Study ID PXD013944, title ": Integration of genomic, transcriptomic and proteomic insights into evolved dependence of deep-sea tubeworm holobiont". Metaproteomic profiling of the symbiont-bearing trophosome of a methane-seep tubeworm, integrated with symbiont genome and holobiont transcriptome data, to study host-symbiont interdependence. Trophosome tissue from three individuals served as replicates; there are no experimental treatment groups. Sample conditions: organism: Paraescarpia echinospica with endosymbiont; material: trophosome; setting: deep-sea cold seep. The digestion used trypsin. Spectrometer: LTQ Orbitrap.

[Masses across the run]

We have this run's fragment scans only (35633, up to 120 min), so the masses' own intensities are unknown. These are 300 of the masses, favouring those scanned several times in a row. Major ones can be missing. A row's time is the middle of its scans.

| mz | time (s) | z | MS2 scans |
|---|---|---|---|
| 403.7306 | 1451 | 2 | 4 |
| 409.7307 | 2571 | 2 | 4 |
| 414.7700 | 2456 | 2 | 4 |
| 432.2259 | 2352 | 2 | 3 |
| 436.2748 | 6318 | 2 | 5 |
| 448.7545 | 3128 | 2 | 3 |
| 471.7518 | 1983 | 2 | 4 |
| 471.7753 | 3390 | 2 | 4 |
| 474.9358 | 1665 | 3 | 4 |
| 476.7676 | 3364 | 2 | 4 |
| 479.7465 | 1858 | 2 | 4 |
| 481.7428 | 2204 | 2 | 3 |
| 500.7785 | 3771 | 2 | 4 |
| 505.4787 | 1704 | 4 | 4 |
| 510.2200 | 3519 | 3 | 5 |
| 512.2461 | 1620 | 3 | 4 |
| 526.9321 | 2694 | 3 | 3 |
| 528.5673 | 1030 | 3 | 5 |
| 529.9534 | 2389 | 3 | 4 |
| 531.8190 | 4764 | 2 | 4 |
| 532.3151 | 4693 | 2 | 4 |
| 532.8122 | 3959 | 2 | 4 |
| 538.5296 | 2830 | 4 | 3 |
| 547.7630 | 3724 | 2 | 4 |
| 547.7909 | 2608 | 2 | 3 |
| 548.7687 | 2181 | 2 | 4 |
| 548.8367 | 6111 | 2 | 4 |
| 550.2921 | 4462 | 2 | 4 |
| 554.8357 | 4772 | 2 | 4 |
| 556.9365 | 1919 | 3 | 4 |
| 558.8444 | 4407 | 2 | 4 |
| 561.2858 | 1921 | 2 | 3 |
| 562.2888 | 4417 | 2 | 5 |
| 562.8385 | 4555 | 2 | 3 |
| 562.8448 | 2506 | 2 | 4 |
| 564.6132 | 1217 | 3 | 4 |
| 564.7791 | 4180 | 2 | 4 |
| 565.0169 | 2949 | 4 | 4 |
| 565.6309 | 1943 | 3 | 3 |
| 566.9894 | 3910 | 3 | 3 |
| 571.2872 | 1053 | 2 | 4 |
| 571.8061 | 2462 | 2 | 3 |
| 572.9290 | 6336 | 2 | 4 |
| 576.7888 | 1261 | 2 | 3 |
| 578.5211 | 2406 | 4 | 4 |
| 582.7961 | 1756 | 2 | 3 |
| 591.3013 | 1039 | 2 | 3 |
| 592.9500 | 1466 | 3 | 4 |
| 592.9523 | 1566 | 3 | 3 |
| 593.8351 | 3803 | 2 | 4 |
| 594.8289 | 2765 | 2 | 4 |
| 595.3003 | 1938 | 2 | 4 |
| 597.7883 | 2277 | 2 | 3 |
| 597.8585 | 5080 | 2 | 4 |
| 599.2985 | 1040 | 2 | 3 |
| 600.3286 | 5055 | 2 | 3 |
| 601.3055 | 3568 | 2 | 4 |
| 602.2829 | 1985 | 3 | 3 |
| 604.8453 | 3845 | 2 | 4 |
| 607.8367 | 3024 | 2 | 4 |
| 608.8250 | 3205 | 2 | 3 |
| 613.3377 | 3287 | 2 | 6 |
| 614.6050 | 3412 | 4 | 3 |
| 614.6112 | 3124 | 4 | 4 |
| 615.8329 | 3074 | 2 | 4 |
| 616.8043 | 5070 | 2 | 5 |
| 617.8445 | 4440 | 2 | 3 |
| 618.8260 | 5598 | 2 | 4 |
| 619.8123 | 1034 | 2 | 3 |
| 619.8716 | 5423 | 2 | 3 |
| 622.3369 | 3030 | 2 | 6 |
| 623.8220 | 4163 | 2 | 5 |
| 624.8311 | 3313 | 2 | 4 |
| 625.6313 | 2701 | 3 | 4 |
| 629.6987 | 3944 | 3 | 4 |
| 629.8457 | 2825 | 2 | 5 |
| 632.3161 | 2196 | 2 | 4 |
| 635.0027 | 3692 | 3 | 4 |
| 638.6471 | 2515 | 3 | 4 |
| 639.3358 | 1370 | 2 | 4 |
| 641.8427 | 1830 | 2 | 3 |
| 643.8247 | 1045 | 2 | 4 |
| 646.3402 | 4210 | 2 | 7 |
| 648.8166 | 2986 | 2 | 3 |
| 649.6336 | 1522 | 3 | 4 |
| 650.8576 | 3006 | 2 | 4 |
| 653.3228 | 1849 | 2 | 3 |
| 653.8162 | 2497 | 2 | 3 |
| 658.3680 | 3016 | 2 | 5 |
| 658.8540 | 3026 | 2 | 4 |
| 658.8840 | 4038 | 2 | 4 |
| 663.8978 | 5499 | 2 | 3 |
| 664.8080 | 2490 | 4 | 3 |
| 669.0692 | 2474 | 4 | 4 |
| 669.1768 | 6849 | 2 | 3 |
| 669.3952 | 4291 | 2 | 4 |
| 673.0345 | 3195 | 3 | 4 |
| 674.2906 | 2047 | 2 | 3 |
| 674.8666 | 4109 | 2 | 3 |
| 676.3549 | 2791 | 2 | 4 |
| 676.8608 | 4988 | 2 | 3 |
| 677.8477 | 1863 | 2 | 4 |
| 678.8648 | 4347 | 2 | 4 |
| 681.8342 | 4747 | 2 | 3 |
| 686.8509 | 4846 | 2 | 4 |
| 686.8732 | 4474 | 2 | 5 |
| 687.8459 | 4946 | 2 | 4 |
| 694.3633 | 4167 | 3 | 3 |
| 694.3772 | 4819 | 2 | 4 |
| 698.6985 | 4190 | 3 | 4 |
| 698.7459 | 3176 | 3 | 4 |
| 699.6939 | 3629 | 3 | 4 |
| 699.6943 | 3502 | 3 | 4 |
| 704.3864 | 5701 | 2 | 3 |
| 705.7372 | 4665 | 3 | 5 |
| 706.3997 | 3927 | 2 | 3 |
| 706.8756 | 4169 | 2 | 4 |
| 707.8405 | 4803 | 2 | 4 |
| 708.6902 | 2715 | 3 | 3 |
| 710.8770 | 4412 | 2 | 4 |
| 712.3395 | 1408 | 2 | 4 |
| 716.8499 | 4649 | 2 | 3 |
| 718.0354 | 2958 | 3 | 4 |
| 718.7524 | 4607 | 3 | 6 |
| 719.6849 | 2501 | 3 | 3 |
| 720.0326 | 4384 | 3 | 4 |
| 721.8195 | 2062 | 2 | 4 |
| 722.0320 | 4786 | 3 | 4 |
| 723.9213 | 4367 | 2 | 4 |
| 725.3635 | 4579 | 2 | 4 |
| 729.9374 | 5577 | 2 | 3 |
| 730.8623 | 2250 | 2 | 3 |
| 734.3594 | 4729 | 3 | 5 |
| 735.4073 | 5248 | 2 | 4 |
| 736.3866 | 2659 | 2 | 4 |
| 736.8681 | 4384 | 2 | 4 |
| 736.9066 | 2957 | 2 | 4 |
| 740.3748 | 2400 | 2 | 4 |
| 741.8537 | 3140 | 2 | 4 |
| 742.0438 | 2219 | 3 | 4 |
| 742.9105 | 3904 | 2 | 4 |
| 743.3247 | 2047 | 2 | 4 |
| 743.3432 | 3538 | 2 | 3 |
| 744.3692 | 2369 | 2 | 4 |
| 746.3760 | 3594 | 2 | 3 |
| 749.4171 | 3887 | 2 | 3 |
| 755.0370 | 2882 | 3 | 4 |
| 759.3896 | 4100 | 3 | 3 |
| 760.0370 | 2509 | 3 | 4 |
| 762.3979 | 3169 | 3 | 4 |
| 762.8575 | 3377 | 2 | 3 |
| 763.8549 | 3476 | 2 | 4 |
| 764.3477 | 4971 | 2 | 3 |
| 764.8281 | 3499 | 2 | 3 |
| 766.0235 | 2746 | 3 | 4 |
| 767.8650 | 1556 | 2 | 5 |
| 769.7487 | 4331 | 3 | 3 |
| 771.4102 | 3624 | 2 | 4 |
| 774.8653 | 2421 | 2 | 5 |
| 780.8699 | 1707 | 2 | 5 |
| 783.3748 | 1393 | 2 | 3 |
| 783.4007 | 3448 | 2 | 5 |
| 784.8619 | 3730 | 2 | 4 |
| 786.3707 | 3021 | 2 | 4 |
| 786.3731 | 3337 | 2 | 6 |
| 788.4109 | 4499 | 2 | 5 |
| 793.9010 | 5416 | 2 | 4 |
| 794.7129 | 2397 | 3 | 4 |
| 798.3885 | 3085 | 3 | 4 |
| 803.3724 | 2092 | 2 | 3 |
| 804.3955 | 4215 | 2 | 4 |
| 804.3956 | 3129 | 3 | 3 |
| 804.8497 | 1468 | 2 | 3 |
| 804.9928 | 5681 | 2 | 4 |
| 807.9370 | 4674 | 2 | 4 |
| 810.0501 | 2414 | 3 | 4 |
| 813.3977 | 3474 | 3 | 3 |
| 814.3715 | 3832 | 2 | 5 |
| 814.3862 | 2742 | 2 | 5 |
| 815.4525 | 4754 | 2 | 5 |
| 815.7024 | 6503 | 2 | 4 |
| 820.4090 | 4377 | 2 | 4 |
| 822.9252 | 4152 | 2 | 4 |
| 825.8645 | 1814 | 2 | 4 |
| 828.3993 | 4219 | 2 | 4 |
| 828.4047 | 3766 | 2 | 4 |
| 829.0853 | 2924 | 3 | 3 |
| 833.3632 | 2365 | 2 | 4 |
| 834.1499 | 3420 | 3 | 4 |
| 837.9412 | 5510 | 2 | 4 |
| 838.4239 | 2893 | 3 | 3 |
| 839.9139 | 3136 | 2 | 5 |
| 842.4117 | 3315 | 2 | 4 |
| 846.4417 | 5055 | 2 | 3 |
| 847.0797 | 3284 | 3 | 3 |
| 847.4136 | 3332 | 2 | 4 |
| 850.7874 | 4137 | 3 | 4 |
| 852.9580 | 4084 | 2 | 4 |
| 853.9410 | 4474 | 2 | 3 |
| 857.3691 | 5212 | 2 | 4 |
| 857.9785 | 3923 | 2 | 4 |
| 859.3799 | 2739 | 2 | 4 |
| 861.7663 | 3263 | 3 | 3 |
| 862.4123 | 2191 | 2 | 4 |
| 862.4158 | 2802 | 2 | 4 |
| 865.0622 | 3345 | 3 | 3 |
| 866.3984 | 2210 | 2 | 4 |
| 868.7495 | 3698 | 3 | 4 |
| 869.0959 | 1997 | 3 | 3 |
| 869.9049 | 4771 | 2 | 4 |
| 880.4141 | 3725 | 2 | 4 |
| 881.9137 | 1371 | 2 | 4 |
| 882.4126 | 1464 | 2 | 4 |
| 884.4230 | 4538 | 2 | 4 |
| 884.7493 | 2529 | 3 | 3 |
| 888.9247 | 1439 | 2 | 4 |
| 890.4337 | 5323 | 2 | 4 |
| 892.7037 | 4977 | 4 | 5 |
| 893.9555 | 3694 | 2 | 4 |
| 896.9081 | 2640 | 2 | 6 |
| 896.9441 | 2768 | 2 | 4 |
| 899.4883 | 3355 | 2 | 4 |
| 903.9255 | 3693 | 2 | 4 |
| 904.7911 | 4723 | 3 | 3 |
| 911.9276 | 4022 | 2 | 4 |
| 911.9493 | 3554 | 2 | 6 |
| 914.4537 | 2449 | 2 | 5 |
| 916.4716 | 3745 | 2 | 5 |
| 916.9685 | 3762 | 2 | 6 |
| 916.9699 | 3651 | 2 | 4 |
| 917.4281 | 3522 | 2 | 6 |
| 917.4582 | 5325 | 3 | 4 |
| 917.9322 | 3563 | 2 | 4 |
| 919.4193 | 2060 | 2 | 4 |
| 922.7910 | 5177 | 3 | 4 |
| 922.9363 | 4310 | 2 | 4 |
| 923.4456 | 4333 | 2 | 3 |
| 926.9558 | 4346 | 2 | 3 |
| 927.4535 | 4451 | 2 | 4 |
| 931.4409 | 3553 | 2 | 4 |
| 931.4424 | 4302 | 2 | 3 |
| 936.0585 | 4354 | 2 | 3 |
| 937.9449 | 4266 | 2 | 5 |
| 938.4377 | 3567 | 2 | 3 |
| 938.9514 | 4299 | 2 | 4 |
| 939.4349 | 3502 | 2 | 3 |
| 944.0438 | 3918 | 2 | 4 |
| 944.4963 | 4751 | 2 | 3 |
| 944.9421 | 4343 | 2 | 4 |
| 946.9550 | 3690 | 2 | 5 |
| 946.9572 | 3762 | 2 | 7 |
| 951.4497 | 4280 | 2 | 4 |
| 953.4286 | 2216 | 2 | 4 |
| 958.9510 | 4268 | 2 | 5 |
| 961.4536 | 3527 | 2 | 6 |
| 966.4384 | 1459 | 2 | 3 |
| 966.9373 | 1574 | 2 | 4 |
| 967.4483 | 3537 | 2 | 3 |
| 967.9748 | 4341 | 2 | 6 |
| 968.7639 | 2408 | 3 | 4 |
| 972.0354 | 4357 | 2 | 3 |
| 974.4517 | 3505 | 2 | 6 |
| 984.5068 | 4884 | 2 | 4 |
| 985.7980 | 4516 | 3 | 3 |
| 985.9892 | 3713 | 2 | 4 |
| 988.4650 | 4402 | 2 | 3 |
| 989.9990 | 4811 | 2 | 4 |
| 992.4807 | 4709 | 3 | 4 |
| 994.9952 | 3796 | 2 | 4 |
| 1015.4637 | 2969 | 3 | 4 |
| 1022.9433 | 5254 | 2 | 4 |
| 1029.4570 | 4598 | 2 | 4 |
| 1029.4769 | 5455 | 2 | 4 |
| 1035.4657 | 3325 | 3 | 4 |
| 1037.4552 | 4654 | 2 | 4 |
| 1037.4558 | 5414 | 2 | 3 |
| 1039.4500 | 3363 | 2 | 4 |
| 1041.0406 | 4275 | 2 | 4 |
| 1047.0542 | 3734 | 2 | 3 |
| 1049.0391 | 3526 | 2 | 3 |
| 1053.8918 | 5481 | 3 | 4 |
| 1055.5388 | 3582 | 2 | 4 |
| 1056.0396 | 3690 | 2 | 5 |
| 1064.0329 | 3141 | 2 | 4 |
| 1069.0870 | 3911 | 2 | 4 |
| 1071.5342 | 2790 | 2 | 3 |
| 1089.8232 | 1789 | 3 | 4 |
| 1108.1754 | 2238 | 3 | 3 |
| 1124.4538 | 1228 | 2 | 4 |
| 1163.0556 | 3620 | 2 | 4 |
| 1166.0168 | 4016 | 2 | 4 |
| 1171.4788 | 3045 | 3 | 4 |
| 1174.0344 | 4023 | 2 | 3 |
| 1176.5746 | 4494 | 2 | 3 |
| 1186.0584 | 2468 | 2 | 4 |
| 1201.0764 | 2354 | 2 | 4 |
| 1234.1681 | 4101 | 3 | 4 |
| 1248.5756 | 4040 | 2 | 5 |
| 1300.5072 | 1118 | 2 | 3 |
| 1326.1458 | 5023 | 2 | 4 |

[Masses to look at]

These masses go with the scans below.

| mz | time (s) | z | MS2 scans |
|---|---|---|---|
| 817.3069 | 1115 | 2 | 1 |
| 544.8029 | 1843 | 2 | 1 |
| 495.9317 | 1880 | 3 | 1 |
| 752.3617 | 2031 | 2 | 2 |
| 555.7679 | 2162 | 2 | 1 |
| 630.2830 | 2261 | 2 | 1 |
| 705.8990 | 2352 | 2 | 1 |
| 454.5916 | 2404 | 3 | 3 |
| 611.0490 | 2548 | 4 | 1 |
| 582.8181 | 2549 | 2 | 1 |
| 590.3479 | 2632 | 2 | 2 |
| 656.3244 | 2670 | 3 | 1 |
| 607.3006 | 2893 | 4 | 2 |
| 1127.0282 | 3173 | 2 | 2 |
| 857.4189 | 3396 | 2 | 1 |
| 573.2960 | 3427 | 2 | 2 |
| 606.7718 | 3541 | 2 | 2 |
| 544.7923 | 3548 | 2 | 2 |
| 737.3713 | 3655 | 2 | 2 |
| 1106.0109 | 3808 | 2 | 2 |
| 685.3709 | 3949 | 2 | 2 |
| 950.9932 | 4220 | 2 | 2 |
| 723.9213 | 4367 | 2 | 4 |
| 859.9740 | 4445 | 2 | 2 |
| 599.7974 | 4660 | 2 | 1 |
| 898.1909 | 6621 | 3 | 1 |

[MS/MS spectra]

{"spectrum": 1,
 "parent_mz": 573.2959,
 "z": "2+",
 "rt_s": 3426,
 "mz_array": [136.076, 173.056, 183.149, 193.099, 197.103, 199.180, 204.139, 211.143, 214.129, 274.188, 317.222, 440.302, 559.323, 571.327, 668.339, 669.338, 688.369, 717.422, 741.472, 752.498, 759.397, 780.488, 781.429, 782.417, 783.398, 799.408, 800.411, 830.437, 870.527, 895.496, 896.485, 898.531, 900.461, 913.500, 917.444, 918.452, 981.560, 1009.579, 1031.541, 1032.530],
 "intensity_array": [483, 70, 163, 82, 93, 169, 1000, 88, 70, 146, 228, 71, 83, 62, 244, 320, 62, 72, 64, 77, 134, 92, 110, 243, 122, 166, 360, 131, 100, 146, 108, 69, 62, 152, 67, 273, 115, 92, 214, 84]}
Peak assignments: 274.188 -> y2, 559.323 -> y5, 688.369 -> y6, 759.397 -> y7, 830.437 -> y8
Proposed peptides:
* DSLAAELGDVR (confidence 0.90)

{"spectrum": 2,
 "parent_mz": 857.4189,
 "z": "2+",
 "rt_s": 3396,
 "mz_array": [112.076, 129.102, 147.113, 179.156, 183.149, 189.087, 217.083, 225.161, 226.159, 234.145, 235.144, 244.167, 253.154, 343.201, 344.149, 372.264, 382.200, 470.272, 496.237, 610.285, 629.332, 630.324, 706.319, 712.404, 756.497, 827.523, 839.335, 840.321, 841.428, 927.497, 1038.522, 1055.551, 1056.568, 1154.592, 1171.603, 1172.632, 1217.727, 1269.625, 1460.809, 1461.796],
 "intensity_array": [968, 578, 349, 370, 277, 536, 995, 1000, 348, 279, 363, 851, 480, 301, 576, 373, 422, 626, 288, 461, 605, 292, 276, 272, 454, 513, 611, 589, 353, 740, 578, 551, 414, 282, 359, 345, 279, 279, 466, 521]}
Peak assignments: 147.113 -> y1, 234.145 -> y2, 470.272 -> y4, 712.404 -> y6, 927.497 -> y8, 1055.551 -> y9, 217.083 -> b2, 129.102 -> y1-H2O, 1038.522 -> y9-NH3, 189.087 -> a2
Proposed peptides:
* SELDDVQSQLEHVSK (confidence 0.99)

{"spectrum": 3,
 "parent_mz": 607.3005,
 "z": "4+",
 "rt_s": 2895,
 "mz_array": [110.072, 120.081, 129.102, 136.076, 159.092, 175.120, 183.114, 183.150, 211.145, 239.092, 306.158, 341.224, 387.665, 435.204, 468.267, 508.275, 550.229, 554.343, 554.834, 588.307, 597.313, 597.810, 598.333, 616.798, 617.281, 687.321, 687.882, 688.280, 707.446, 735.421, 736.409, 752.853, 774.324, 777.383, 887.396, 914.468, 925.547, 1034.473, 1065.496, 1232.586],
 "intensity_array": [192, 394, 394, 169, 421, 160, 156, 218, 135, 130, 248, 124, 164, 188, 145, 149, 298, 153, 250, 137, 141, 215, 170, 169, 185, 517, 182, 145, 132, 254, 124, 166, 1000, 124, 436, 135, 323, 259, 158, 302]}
Peak assignments: 175.120 -> y1, 306.158 -> y2, 435.204 -> y3, 550.229 -> y4, 774.324 -> y6, 387.665 -> y6^2, 887.396 -> y7, 1034.473 -> y8, 1232.586 -> y10, 616.798 -> y10^2, 752.853 -> y14^2, 735.421 -> b6, 597.313 -> b11^2, 687.321 -> y12-NH3^2, 211.145 -> b2-NH3, 588.307 -> b11-H2O^2, 110.072 -> imm H, 120.081 -> imm F, 159.092 -> imm W, 597.810 -> b11^2 isotope
Proposed peptides:
* KVEQLHWGGGTPTFISHDEMR via the M+1 peak (confidence 0.99)

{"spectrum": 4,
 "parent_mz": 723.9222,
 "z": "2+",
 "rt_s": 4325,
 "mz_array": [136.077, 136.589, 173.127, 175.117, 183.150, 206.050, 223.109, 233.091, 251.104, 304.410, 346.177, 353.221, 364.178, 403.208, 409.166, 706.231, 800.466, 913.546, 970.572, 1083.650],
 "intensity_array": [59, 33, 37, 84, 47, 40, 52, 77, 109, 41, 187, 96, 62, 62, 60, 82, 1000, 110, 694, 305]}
Peak assignments: 175.117 -> y1, 800.466 -> y7, 913.546 -> y8, 970.572 -> y9, 1083.650 -> y10, 251.104 -> b2, 233.091 -> b2-H2O, 346.177 -> b3-H2O, 223.109 -> a2, 136.077 -> imm Y
Proposed peptides:
* YSIIGLPSQTLVR (confidence 0.99)

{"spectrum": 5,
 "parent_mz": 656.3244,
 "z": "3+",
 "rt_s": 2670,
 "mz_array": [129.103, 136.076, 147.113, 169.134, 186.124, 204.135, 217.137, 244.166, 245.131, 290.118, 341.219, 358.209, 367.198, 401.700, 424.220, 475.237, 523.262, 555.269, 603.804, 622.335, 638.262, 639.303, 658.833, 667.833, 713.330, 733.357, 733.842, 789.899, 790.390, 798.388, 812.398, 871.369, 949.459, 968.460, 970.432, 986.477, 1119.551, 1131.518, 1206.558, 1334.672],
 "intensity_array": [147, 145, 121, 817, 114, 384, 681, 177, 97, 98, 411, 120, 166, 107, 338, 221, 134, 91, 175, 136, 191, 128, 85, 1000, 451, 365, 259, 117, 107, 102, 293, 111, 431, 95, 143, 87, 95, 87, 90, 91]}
Peak assignments: 147.113 -> y1, 204.135 -> y2, 367.198 -> y3, 424.220 -> y4, 713.330 -> y7, 812.398 -> y8, 949.459 -> y9, 475.237 -> y9^2, 1119.551 -> y11, 603.804 -> y12^2, 1334.672 -> y14, 667.833 -> y14^2, 129.103 -> y1-H2O, 186.124 -> y2-H2O, 523.262 -> y10-NH3^2, 658.833 -> y14-H2O^2, 290.118 -> int(GTM), 136.076 -> imm Y
Proposed peptides:
* M[Oxidation]SRLQ[Deamidated]GASGIHVGTMGYGK (confidence 0.55)
* M[Oxidation]SRLQGASGIHVGTMGYGK via the M+1 peak (confidence 0.35)

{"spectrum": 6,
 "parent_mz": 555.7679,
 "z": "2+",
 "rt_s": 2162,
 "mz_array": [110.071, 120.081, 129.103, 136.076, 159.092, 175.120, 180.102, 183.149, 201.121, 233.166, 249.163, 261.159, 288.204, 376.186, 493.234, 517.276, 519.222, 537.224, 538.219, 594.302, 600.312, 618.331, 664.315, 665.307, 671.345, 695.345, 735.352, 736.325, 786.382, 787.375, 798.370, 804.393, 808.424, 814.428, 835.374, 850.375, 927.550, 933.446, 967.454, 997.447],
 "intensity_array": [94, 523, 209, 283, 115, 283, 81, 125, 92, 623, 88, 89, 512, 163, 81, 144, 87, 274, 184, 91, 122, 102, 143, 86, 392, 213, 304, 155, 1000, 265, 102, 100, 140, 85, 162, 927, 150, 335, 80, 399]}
Peak assignments: 175.120 -> y1, 288.204 -> y2, 517.276 -> y4, 664.315 -> y5, 735.352 -> y6, 850.375 -> y7, 997.447 -> y8, 261.159 -> b2, 376.186 -> b3, 600.312 -> y5-CH4SO, 786.382 -> y7-CH4SO, 933.446 -> y8-CH4SO, 233.166 -> a2, 120.081 -> imm F
Proposed peptides:
* IFDAM[Oxidation]NDLR (confidence 0.99)

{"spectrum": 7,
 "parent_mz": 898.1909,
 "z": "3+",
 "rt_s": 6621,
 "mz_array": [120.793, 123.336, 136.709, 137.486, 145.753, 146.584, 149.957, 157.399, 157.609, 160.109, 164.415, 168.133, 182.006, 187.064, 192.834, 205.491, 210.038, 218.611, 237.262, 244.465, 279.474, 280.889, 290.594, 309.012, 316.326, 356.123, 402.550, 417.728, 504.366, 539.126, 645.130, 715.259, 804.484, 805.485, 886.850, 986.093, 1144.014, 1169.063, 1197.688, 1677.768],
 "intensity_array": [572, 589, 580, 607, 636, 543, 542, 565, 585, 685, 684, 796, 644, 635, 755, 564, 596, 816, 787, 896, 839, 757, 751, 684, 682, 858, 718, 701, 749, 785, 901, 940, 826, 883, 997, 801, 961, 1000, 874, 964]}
Peak assignments: -
Proposed peptides: no confident match

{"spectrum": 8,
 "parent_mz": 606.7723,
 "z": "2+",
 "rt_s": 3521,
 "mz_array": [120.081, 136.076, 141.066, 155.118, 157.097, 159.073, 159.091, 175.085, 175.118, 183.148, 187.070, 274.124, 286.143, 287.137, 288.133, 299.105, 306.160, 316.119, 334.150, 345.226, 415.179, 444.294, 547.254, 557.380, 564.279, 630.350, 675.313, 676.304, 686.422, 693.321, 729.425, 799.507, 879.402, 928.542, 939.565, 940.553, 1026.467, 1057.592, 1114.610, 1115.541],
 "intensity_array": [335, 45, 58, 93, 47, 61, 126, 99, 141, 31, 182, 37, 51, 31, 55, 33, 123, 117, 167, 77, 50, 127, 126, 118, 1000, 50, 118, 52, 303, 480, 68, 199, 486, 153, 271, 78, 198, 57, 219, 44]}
Peak assignments: 175.118 -> y1, 564.279 -> y4, 693.321 -> y5, 879.402 -> y6, 1026.467 -> y7, 187.070 -> b2, 287.137 -> y2-NH3, 547.254 -> y4-NH3, 274.124 -> y4-NH3^2, 675.313 -> y5-H2O, 676.304 -> y5-NH3, 120.081 -> imm F, 136.076 -> imm Y, 159.091 -> imm W
Proposed peptides:
* GEFWEPYER (confidence 0.99)

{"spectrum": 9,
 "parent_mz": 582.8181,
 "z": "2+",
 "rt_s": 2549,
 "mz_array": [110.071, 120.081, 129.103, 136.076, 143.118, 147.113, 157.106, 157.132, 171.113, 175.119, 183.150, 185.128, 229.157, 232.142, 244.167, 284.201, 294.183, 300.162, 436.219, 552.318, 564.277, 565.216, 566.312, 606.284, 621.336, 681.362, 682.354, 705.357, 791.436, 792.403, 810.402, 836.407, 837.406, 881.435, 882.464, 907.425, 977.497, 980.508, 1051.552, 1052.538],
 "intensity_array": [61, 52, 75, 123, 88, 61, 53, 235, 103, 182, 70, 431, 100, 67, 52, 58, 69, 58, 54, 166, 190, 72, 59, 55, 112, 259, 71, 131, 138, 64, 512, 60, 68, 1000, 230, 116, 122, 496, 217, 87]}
Peak assignments: 175.119 -> y1, 552.318 -> y4, 681.362 -> y5, 810.402 -> y6, 881.435 -> y7, 980.508 -> y8, 1051.552 -> y9, 185.128 -> b2, 284.201 -> b3, 792.403 -> y6-H2O, 157.132 -> a2, 143.118 -> int(AV-CO), 171.113 -> int(AV), 136.076 -> imm Y
Proposed peptides:
* LAVAEETLYR (confidence 0.99)

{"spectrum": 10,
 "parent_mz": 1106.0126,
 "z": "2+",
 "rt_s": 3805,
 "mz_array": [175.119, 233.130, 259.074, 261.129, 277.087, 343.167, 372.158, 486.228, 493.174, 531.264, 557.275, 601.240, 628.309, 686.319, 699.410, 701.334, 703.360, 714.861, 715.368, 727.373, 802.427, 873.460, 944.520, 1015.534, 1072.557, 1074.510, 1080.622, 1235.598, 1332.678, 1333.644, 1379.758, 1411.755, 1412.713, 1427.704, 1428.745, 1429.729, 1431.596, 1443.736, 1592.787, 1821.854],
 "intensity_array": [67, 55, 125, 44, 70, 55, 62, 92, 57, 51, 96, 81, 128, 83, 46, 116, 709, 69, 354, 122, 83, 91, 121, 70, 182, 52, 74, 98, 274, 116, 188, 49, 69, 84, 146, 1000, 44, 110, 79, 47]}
Peak assignments: 175.119 -> y1, 1015.534 -> y10, 1072.557 -> y11, 1332.678 -> y13, 1429.729 -> y14, 715.368 -> y14^2, 1592.787 -> y15, 1821.854 -> y17, 277.087 -> b2, 531.264 -> y5-H2O, 1412.713 -> y14-NH3, 259.074 -> b2-H2O, 372.158 -> b3-H2O, 233.130 -> int(M[Oxidation]L-CO), 261.129 -> int(M[Oxidation]L)
Proposed peptides:
* EM[Oxidation]LNDYPPYGQAAVPASCLR (confidence 0.90)

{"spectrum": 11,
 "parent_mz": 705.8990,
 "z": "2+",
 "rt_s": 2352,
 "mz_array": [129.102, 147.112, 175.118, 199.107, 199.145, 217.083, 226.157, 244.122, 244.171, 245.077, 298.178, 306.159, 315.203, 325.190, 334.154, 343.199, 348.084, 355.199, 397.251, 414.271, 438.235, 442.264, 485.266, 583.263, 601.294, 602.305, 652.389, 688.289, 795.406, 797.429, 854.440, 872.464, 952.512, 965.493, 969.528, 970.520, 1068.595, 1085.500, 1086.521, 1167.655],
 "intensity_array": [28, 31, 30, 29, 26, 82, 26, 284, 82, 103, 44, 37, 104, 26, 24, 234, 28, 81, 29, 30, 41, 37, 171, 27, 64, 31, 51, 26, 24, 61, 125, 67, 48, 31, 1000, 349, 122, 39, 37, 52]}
Peak assignments: 175.118 -> y1, 652.389 -> y6, 872.464 -> y8, 969.528 -> y9, 485.266 -> y9^2, 1068.595 -> y10, 1167.655 -> y11, 343.199 -> b4, 442.264 -> b5, 952.512 -> y9-NH3, 325.190 -> b4-H2O, 315.203 -> a4, 414.271 -> a5, 199.145 -> int(VV), 583.263 -> int(PGYGHA)
Proposed peptides:
* SGVVVPGYGHAVLR (confidence 0.90)

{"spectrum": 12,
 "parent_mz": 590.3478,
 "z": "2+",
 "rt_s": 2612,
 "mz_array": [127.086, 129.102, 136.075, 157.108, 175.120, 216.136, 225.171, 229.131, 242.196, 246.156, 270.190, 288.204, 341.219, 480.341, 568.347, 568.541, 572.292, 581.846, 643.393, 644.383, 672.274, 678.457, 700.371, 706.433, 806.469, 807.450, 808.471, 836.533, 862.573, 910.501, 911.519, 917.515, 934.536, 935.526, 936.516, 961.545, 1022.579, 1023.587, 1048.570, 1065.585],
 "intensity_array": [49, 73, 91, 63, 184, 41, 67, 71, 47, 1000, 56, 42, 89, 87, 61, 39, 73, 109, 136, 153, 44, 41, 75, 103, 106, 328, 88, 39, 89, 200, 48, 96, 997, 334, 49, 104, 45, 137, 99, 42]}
Peak assignments: 175.120 -> y1, 246.156 -> y2, 700.371 -> y6, 910.501 -> y8, 1023.587 -> y9, 270.190 -> b2, 706.433 -> b6, 934.536 -> b8, 157.108 -> y1-H2O, 229.131 -> y2-NH3, 917.515 -> b8-NH3, 242.196 -> a2
Proposed peptides:
* RLPLPELDAR (confidence 0.99)

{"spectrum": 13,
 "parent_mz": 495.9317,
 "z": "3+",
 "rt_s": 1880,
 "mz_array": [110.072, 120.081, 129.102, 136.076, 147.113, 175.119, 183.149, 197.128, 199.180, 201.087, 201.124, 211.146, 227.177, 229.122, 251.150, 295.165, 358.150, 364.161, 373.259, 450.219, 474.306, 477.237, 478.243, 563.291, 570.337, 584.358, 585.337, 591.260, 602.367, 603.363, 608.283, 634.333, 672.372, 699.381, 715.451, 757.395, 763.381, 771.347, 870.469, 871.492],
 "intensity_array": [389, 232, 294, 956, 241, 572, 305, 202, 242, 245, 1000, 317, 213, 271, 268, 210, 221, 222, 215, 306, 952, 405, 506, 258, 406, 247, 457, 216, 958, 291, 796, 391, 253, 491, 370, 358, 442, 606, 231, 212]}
Peak assignments: 175.119 -> y1, 373.259 -> y3, 474.306 -> y4, 602.367 -> y5, 715.451 -> y6, 251.150 -> b2, 608.283 -> b5, 771.347 -> b6, 584.358 -> y5-H2O, 585.337 -> y5-NH3, 591.260 -> b5-NH3, 201.124 -> int(TV), 110.072 -> imm H, 136.076 -> imm Y
Proposed peptides:
* IHNNEYLQTVVR (confidence 0.98)

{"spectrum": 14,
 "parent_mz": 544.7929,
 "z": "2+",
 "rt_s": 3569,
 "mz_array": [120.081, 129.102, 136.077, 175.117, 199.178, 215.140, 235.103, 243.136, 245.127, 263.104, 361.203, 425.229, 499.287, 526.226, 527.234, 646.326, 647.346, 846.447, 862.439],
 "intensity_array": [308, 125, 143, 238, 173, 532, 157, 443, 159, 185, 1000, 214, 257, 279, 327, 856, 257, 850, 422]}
Peak assignments: 175.117 -> y1, 361.203 -> y2, 646.326 -> y5, 846.447 -> y7, 243.136 -> b2, 215.140 -> a2
Proposed peptides:
* LETVGLDWR (confidence 0.95)

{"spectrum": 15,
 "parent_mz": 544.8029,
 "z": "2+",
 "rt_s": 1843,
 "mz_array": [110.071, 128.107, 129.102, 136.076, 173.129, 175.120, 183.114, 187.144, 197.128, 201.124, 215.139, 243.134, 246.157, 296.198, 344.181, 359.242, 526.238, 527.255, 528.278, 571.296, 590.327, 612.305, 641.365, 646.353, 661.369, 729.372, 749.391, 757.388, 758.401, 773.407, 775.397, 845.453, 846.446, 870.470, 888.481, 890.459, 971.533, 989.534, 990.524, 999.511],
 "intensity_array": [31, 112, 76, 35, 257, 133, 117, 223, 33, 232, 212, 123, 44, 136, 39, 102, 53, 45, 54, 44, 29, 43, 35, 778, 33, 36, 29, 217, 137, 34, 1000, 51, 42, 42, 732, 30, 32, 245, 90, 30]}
Peak assignments: 175.120 -> y1, 246.157 -> y2, 359.242 -> y3, 646.353 -> y6, 775.397 -> y7, 888.481 -> y8, 989.534 -> y9, 201.124 -> b2, 528.278 -> y5-NH3, 757.388 -> y7-H2O, 870.470 -> y8-H2O, 183.114 -> b2-H2O, 296.198 -> b3-H2O, 173.129 -> a2, 187.144 -> int(TI-CO), 197.128 -> int(TI-H2O), 215.139 -> int(TI), 243.134 -> int(IE), 344.181 -> int(TIE)
Proposed peptides:
* VTIETGEIAR (confidence 0.99)

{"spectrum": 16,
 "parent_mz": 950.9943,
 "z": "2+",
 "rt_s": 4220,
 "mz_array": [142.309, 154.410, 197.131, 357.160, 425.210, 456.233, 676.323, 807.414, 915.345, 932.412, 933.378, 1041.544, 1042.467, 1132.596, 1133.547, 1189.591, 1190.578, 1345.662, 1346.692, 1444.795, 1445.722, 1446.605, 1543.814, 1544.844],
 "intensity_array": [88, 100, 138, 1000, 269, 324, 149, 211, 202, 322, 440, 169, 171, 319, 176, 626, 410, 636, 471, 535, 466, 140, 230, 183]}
Peak assignments: 425.210 -> y3, 807.414 -> y7, 1189.591 -> y11, 1345.662 -> y13, 1543.814 -> y15, 357.160 -> b3, 456.233 -> b4, 1132.596 -> b12-H2O, 197.131 -> int(PV)
Proposed peptides:
* C[Carbamidomethyl]PVVVGVGPVEGLPDYSR via the M+1 peak (confidence 0.85)

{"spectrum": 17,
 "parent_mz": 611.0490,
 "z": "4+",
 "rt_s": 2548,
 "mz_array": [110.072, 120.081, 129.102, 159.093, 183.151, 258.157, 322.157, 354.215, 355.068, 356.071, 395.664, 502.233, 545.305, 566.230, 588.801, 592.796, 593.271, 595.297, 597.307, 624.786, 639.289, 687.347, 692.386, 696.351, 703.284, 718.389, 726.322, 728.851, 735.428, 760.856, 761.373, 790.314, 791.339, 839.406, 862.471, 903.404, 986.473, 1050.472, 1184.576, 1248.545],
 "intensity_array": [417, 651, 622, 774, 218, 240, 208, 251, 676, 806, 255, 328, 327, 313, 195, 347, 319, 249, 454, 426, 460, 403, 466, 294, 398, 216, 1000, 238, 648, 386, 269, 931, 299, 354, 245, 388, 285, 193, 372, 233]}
Peak assignments: 322.157 -> y2, 566.230 -> y4, 703.284 -> y5, 790.314 -> y6, 395.664 -> y6^2, 903.404 -> y7, 1050.472 -> y8, 1248.545 -> y10, 624.786 -> y10^2, 760.856 -> y14^2, 735.428 -> b6, 597.307 -> b11^2, 696.351 -> b13^2, 258.157 -> y2-CH4SO, 639.289 -> y5-CH4SO, 726.322 -> y6-CH4SO, 839.406 -> y7-CH4SO, 986.473 -> y8-CH4SO, 1184.576 -> y10-CH4SO, 728.851 -> y14-CH4SO^2, 718.389 -> b6-NH3, 588.801 -> b11-NH3^2, 687.347 -> b13-H2O^2, 761.373 -> b14-NH3^2, 110.072 -> imm H, 120.081 -> imm F, 159.093 -> imm W
Proposed peptides:
* KVEQLHWGGGTPTFISHDEM[Oxidation]R (confidence 0.90)

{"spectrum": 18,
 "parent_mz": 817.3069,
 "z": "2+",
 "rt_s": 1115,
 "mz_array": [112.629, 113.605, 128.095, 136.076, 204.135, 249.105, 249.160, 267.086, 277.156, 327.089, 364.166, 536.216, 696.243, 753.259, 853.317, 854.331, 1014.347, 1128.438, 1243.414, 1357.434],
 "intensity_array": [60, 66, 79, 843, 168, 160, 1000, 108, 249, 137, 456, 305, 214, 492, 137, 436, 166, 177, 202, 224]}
Peak assignments: 204.135 -> y2, 364.166 -> y3, 536.216 -> y5, 696.243 -> y6, 753.259 -> y7, 1014.347 -> y9, 1243.414 -> y11, 277.156 -> b2, 249.160 -> a2, 136.076 -> imm Y
Proposed peptides:
* YINDNC[Carbamidomethyl]TGC[Carbamidomethyl]GDC[Carbamidomethyl]GK (confidence 0.99)

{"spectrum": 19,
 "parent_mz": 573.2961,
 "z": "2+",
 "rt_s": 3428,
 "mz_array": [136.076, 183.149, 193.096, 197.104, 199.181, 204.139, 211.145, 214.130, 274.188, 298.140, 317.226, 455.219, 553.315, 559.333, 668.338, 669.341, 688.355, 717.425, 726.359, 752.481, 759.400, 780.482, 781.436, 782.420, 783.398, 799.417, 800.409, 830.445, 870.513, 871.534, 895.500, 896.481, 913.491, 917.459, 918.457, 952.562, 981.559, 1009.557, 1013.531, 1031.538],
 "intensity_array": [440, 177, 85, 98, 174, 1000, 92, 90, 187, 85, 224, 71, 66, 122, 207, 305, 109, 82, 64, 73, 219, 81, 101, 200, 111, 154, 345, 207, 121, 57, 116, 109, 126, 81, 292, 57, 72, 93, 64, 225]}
The same precursor as scan 1 and at about the same time. Shared peaks include that scan's y2, y6, y7 and y8.
Peak assignments: 274.188 -> y2, 688.355 -> y6, 759.400 -> y7, 830.445 -> y8, 1013.531 -> y10-NH3, 298.140 -> b3-H2O
Proposed peptides:
* DSLAAELGDVR (confidence 0.90)

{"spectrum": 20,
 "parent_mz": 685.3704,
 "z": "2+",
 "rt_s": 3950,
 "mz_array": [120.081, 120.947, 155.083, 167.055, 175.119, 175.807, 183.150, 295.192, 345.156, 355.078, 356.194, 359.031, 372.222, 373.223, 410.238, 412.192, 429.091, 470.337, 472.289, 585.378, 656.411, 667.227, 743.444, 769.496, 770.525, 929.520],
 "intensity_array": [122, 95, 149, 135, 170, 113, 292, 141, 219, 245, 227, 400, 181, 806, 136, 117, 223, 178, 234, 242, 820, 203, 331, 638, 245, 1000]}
Peak assignments: 175.119 -> y1, 373.223 -> y3, 472.289 -> y4, 585.378 -> y5, 656.411 -> y6, 769.496 -> y7, 929.520 -> y8, 356.194 -> y3-NH3, 155.083 -> int(GP)
Proposed peptides:
* GDGPIC[Carbamidomethyl]LALVPTR via the M+1 peak (confidence 0.99)

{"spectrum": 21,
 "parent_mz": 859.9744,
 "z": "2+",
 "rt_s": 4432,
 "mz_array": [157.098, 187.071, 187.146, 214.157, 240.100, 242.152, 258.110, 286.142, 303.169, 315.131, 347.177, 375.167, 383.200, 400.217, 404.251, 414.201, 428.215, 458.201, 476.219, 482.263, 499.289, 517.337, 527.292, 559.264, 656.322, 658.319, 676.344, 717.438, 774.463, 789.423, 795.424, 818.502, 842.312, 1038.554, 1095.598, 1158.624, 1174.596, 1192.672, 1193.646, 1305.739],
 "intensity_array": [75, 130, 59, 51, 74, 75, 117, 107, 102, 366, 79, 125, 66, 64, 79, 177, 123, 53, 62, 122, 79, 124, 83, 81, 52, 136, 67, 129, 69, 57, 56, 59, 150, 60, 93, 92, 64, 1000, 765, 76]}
Peak assignments: 404.251 -> y4, 517.337 -> y5, 717.438 -> y7, 818.502 -> y8, 1095.598 -> y11, 1192.672 -> y12, 1305.739 -> y13, 157.098 -> b2, 286.142 -> b3, 414.201 -> b4, 527.292 -> b5, 499.289 -> a5, 315.131 -> int(GEQ), 375.167 -> int(PGGY), 428.215 -> int(GEQL), 476.219 -> int(PGGYT)
Proposed peptides:
* VGEQLPGGYTTVLSGLK (confidence 0.99)

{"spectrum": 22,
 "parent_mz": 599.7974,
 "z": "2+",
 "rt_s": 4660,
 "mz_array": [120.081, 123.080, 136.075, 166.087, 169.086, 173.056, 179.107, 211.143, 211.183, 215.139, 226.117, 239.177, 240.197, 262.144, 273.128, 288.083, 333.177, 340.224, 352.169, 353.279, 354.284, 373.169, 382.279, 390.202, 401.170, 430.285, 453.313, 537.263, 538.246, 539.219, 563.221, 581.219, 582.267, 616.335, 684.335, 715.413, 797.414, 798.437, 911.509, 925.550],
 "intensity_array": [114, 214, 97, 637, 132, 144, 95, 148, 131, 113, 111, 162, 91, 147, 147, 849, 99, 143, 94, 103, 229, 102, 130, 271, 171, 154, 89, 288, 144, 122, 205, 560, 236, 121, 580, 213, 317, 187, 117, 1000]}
Peak assignments: 262.144 -> y2, 333.177 -> y3, 390.202 -> y4, 537.263 -> y5, 684.335 -> y6, 797.414 -> y7, 173.056 -> b2, 288.083 -> b3, 401.170 -> b4, 373.169 -> y4-NH3, 352.169 -> int(FFG), 120.081 -> imm F
Proposed peptides:
* DGDLIFFGADK via the M+1 peak (confidence 0.99)

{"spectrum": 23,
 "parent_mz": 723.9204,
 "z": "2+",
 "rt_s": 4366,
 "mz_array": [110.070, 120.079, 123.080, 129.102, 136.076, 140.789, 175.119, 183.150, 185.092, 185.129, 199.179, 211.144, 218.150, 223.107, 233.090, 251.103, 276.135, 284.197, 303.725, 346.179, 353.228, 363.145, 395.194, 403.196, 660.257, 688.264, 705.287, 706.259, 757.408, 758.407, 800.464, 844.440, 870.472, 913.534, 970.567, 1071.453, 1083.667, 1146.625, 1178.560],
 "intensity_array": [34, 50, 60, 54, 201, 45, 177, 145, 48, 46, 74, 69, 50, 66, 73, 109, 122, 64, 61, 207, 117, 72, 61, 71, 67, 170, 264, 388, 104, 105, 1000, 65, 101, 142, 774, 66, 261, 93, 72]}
The same precursor as scan 4. Recurring here: scan 4's b2, y1, y7 and y9.
Peak assignments: 175.119 -> y1, 800.464 -> y7, 970.567 -> y9, 251.103 -> b2, 233.090 -> b2-H2O, 346.179 -> b3-H2O, 223.107 -> a2, 183.150 -> int(LP-CO), 185.092 -> int(PS), 211.144 -> int(LP), 284.197 -> int(IIG), 136.076 -> imm Y
Proposed peptides:
* YSIIGLPSQTLVR (confidence 0.99)

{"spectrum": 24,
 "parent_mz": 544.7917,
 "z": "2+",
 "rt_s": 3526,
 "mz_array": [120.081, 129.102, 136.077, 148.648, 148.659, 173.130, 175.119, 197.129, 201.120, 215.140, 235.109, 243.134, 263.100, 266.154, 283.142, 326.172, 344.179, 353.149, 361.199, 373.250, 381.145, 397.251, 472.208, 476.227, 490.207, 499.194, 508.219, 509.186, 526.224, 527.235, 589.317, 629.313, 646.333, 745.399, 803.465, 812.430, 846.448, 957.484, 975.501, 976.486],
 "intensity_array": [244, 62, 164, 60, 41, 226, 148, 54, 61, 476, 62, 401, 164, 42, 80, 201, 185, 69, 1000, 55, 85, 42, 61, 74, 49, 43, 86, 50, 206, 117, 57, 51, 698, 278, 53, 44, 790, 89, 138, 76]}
Same precursor as scan 14. Recurring here: that scan's b2, y1, y2, y5 and y7.
Peak assignments: 175.119 -> y1, 361.199 -> y2, 476.227 -> y3, 589.317 -> y4, 646.333 -> y5, 745.399 -> y6, 846.448 -> y7, 975.501 -> y8, 243.134 -> b2, 344.179 -> b3, 957.484 -> y8-H2O, 326.172 -> b3-H2O, 215.140 -> a2
Proposed peptides:
* LETVGLDWR (confidence 0.99)

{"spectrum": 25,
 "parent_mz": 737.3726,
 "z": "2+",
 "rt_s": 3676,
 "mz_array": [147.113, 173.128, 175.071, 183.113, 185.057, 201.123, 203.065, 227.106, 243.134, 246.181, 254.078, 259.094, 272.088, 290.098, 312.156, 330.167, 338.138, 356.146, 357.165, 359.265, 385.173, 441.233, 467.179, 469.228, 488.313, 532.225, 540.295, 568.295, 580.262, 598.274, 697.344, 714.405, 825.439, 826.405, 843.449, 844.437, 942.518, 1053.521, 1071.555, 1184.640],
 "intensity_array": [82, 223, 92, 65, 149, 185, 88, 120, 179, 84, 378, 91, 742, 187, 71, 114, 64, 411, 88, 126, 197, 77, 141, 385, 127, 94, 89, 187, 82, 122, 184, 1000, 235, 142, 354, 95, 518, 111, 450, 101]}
Peak assignments: 147.113 -> y1, 246.181 -> y2, 359.265 -> y3, 488.313 -> y4, 714.405 -> y6, 843.449 -> y7, 942.518 -> y8, 1071.555 -> y9, 1184.640 -> y10, 203.065 -> b2, 290.098 -> b3, 532.225 -> b5, 825.439 -> y7-H2O, 185.057 -> b2-H2O, 272.088 -> b3-H2O, 385.173 -> b4-H2O, 175.071 -> a2, 173.128 -> int(SL-CO), 183.113 -> int(SL-H2O), 201.123 -> int(SL), 243.134 -> int(LE), 259.094 -> int(EE), 312.156 -> int(SLE-H2O), 330.167 -> int(SLE), 356.146 -> int(EPE), 469.228 -> int(PEEL), 568.295 -> int(PEELV)
Proposed peptides:
* DSSLEVEPEELVK (confidence 0.99)

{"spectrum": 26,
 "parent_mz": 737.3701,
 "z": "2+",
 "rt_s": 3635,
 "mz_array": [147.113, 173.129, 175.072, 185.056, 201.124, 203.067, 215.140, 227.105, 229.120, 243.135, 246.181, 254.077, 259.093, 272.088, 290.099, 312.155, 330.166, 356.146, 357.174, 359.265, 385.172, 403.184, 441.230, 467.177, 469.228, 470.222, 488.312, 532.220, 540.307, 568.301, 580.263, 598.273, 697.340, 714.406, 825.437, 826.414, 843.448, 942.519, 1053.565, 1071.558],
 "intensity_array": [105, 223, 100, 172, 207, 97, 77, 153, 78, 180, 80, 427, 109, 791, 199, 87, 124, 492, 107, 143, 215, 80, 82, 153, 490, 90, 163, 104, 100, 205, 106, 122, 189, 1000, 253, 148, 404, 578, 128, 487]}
The same precursor as scan 25. Shared peaks include scan 25's y1, y2, y3, y4, y6, y7, y8 and y9.
Peak assignments: 147.113 -> y1, 246.181 -> y2, 359.265 -> y3, 488.312 -> y4, 714.406 -> y6, 843.448 -> y7, 942.519 -> y8, 1071.558 -> y9, 203.067 -> b2, 290.099 -> b3, 403.184 -> b4, 825.437 -> y7-H2O, 826.414 -> y7-NH3, 185.056 -> b2-H2O, 272.088 -> b3-H2O, 385.172 -> b4-H2O, 175.072 -> a2, 173.129 -> int(SL-CO), 201.124 -> int(SL), 215.140 -> int(LE-CO), 227.105 -> int(EP), 229.120 -> int(EV), 243.135 -> int(LE), 259.093 -> int(EE), 312.155 -> int(SLE-H2O), 330.166 -> int(SLE), 356.146 -> int(EPE), 469.228 -> int(PEEL), 568.301 -> int(PEELV)
Proposed peptides:
* DSSLEVEPEELVK (confidence 0.99)

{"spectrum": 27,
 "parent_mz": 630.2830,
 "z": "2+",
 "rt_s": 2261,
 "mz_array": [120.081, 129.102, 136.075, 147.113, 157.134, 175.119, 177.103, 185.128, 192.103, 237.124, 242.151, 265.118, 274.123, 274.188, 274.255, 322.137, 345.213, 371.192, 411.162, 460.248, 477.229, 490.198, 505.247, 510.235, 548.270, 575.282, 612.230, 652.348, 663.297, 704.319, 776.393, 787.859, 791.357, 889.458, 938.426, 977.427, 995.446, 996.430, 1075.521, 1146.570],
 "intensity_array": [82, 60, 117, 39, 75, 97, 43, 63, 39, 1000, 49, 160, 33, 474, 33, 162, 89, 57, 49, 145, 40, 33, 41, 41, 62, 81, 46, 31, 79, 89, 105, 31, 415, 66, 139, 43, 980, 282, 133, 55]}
Peak assignments: 175.119 -> y1, 274.188 -> y2, 460.248 -> y4, 575.282 -> y5, 704.319 -> y6, 791.357 -> y7, 938.426 -> y8, 995.446 -> y9, 265.118 -> b2, 322.137 -> b3, 977.427 -> y9-H2O, 237.124 -> a2, 120.081 -> imm F, 136.075 -> imm Y
Proposed peptides:
* TYGFSEDADVR (confidence 0.99)

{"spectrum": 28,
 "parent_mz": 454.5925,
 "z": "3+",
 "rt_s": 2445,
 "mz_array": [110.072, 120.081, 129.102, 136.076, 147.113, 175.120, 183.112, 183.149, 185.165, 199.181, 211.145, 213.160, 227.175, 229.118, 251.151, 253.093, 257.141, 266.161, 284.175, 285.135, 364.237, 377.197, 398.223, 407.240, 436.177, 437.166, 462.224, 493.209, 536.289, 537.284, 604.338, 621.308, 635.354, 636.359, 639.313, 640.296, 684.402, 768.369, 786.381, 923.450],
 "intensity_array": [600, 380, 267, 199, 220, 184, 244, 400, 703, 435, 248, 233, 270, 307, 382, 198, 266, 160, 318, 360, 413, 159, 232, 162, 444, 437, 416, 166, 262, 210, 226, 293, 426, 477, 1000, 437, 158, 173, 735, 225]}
Peak assignments: 147.113 -> y1, 284.175 -> y2, 639.313 -> y5, 786.381 -> y6, 923.450 -> y7, 462.224 -> y7^2, 213.160 -> b2, 129.102 -> y1-H2O, 266.161 -> y2-H2O, 621.308 -> y5-H2O, 768.369 -> y6-H2O, 185.165 -> a2, 364.237 -> int(ILH), 398.223 -> int(LHF), 493.209 -> int(PEEH), 110.072 -> imm H, 120.081 -> imm F
Proposed peptides:
* VLILHFPEEHK (confidence 0.99)

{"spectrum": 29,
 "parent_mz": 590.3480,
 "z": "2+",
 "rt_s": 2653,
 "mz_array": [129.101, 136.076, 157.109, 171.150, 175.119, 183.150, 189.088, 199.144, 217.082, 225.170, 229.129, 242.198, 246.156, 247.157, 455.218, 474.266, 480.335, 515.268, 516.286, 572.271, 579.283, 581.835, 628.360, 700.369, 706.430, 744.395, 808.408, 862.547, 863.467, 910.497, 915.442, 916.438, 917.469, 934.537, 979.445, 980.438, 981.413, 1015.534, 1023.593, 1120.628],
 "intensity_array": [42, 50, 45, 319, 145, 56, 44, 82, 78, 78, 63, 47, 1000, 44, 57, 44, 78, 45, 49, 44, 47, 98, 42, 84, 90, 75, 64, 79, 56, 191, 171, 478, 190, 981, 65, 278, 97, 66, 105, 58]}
The same precursor as scan 12. Recurring here: scan 12's b6, b8, y1, y2, y6, y8 and y9.
Peak assignments: 175.119 -> y1, 246.156 -> y2, 474.266 -> y4, 700.369 -> y6, 910.497 -> y8, 1023.593 -> y9, 480.335 -> b4, 706.430 -> b6, 934.537 -> b8, 157.109 -> y1-H2O, 229.129 -> y2-NH3, 242.198 -> a2, 581.835 -> prec-NH3^2, 455.218 -> int(PELD)
Proposed peptides:
* RLPLPELDAR (confidence 0.99)

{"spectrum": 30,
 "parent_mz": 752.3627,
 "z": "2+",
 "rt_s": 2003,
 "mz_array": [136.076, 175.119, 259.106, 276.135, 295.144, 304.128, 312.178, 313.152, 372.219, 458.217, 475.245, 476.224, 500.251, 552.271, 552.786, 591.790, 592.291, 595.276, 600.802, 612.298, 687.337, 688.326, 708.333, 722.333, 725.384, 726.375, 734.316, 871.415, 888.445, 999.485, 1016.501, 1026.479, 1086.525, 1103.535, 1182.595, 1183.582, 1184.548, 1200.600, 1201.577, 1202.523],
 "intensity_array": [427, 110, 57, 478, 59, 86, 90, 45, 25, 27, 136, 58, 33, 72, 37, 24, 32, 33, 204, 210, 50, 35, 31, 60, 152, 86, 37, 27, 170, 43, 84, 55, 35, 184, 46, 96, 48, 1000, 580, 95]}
Peak assignments: -
Proposed peptides: no reliable match

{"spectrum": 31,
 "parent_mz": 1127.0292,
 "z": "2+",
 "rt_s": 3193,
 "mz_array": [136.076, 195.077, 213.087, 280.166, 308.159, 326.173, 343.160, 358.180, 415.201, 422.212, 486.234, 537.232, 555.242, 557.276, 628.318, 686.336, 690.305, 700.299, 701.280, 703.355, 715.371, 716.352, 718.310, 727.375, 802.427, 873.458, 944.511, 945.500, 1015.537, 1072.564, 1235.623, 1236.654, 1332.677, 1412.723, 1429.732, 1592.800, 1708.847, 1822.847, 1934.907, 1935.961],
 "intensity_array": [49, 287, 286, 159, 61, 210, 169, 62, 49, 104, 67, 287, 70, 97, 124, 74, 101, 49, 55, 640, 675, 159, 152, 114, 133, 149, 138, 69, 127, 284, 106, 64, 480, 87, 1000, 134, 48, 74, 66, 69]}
Peak assignments: 703.355 -> y6, 802.427 -> y7, 873.458 -> y8, 944.511 -> y9, 1072.564 -> y10, 686.336 -> y6-NH3, 343.160 -> int(LND), 358.180 -> int(YPP), 415.201 -> int(PPYG), 136.076 -> imm Y
Proposed peptides:
* EMLNDYPPYGQAAVPASC[Carbamidomethyl]LR via the M+1 peak (confidence 0.85)
* EMLN[Deamidated]DYPPYGQAAVPASC[Carbamidomethyl]LR (confidence 0.05)

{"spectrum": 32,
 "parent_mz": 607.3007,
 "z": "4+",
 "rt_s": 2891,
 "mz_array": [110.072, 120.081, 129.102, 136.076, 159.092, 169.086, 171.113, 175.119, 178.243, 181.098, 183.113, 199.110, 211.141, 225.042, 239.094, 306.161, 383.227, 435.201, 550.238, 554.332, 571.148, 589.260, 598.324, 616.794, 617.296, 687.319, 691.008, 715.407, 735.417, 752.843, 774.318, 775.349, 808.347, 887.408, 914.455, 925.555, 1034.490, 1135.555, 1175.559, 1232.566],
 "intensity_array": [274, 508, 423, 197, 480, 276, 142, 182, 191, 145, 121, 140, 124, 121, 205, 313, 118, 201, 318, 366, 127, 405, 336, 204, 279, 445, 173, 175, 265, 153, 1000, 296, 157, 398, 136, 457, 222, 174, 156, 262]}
Peak assignments: 175.119 -> y1, 306.161 -> y2, 435.201 -> y3, 550.238 -> y4, 774.318 -> y6, 887.408 -> y7, 1034.490 -> y8, 1232.566 -> y10, 616.794 -> y10^2, 752.843 -> y14^2, 735.417 -> b6, 687.319 -> y12-NH3^2, 211.141 -> b2-NH3, 171.113 -> int(TP-CO), 181.098 -> int(TP-H2O), 199.110 -> int(TP), 110.072 -> imm H, 120.081 -> imm F, 159.092 -> imm W, 617.296 -> y10^2 isotope
Proposed peptides:
* KVEQLHWGGGTPTFISHDEMR via the M+1 peak (confidence 0.99)

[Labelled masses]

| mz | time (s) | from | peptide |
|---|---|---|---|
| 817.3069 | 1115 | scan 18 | YINDNC[Carbamidomethyl]TGC[Carbamidomethyl]GDC[Carbamidomethyl]GK |
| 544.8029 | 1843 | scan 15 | VTIETGEIAR |
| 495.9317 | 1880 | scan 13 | IHNNEYLQTVVR |
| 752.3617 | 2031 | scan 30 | unassigned |
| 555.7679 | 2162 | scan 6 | IFDAM[Oxidation]NDLR |
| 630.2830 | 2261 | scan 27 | TYGFSEDADVR |
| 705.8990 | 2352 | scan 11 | SGVVVPGYGHAVLR |
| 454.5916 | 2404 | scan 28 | VLILHFPEEHK |
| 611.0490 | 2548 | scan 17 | KVEQLHWGGGTPTFISHDEM[Oxidation]R |
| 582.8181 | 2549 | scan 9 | LAVAEETLYR |
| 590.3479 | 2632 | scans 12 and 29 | RLPLPELDAR |
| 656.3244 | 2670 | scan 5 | M[Oxidation]SRLQ[Deamidated]GASGIHVGTMGYGK (uncertain) |
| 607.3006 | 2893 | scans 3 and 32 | KVEQLHWGGGTPTFISHDEMR via the M+1 peak |
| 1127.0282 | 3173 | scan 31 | EMLNDYPPYGQAAVPASC[Carbamidomethyl]LR via the M+1 peak |
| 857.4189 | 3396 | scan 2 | SELDDVQSQLEHVSK |
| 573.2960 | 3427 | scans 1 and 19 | DSLAAELGDVR |
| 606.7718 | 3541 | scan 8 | GEFWEPYER |
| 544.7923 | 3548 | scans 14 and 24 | LETVGLDWR |
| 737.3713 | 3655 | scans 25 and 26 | DSSLEVEPEELVK |
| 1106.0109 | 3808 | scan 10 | EM[Oxidation]LNDYPPYGQAAVPASCLR |
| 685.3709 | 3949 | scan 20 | GDGPIC[Carbamidomethyl]LALVPTR via the M+1 peak |
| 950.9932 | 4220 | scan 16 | C[Carbamidomethyl]PVVVGVGPVEGLPDYSR via the M+1 peak |
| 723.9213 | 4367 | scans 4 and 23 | YSIIGLPSQTLVR |
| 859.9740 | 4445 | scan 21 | VGEQLPGGYTTVLSGLK |
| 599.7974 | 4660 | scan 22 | DGDLIFFGADK via the M+1 peak |
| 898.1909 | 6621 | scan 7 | unassigned |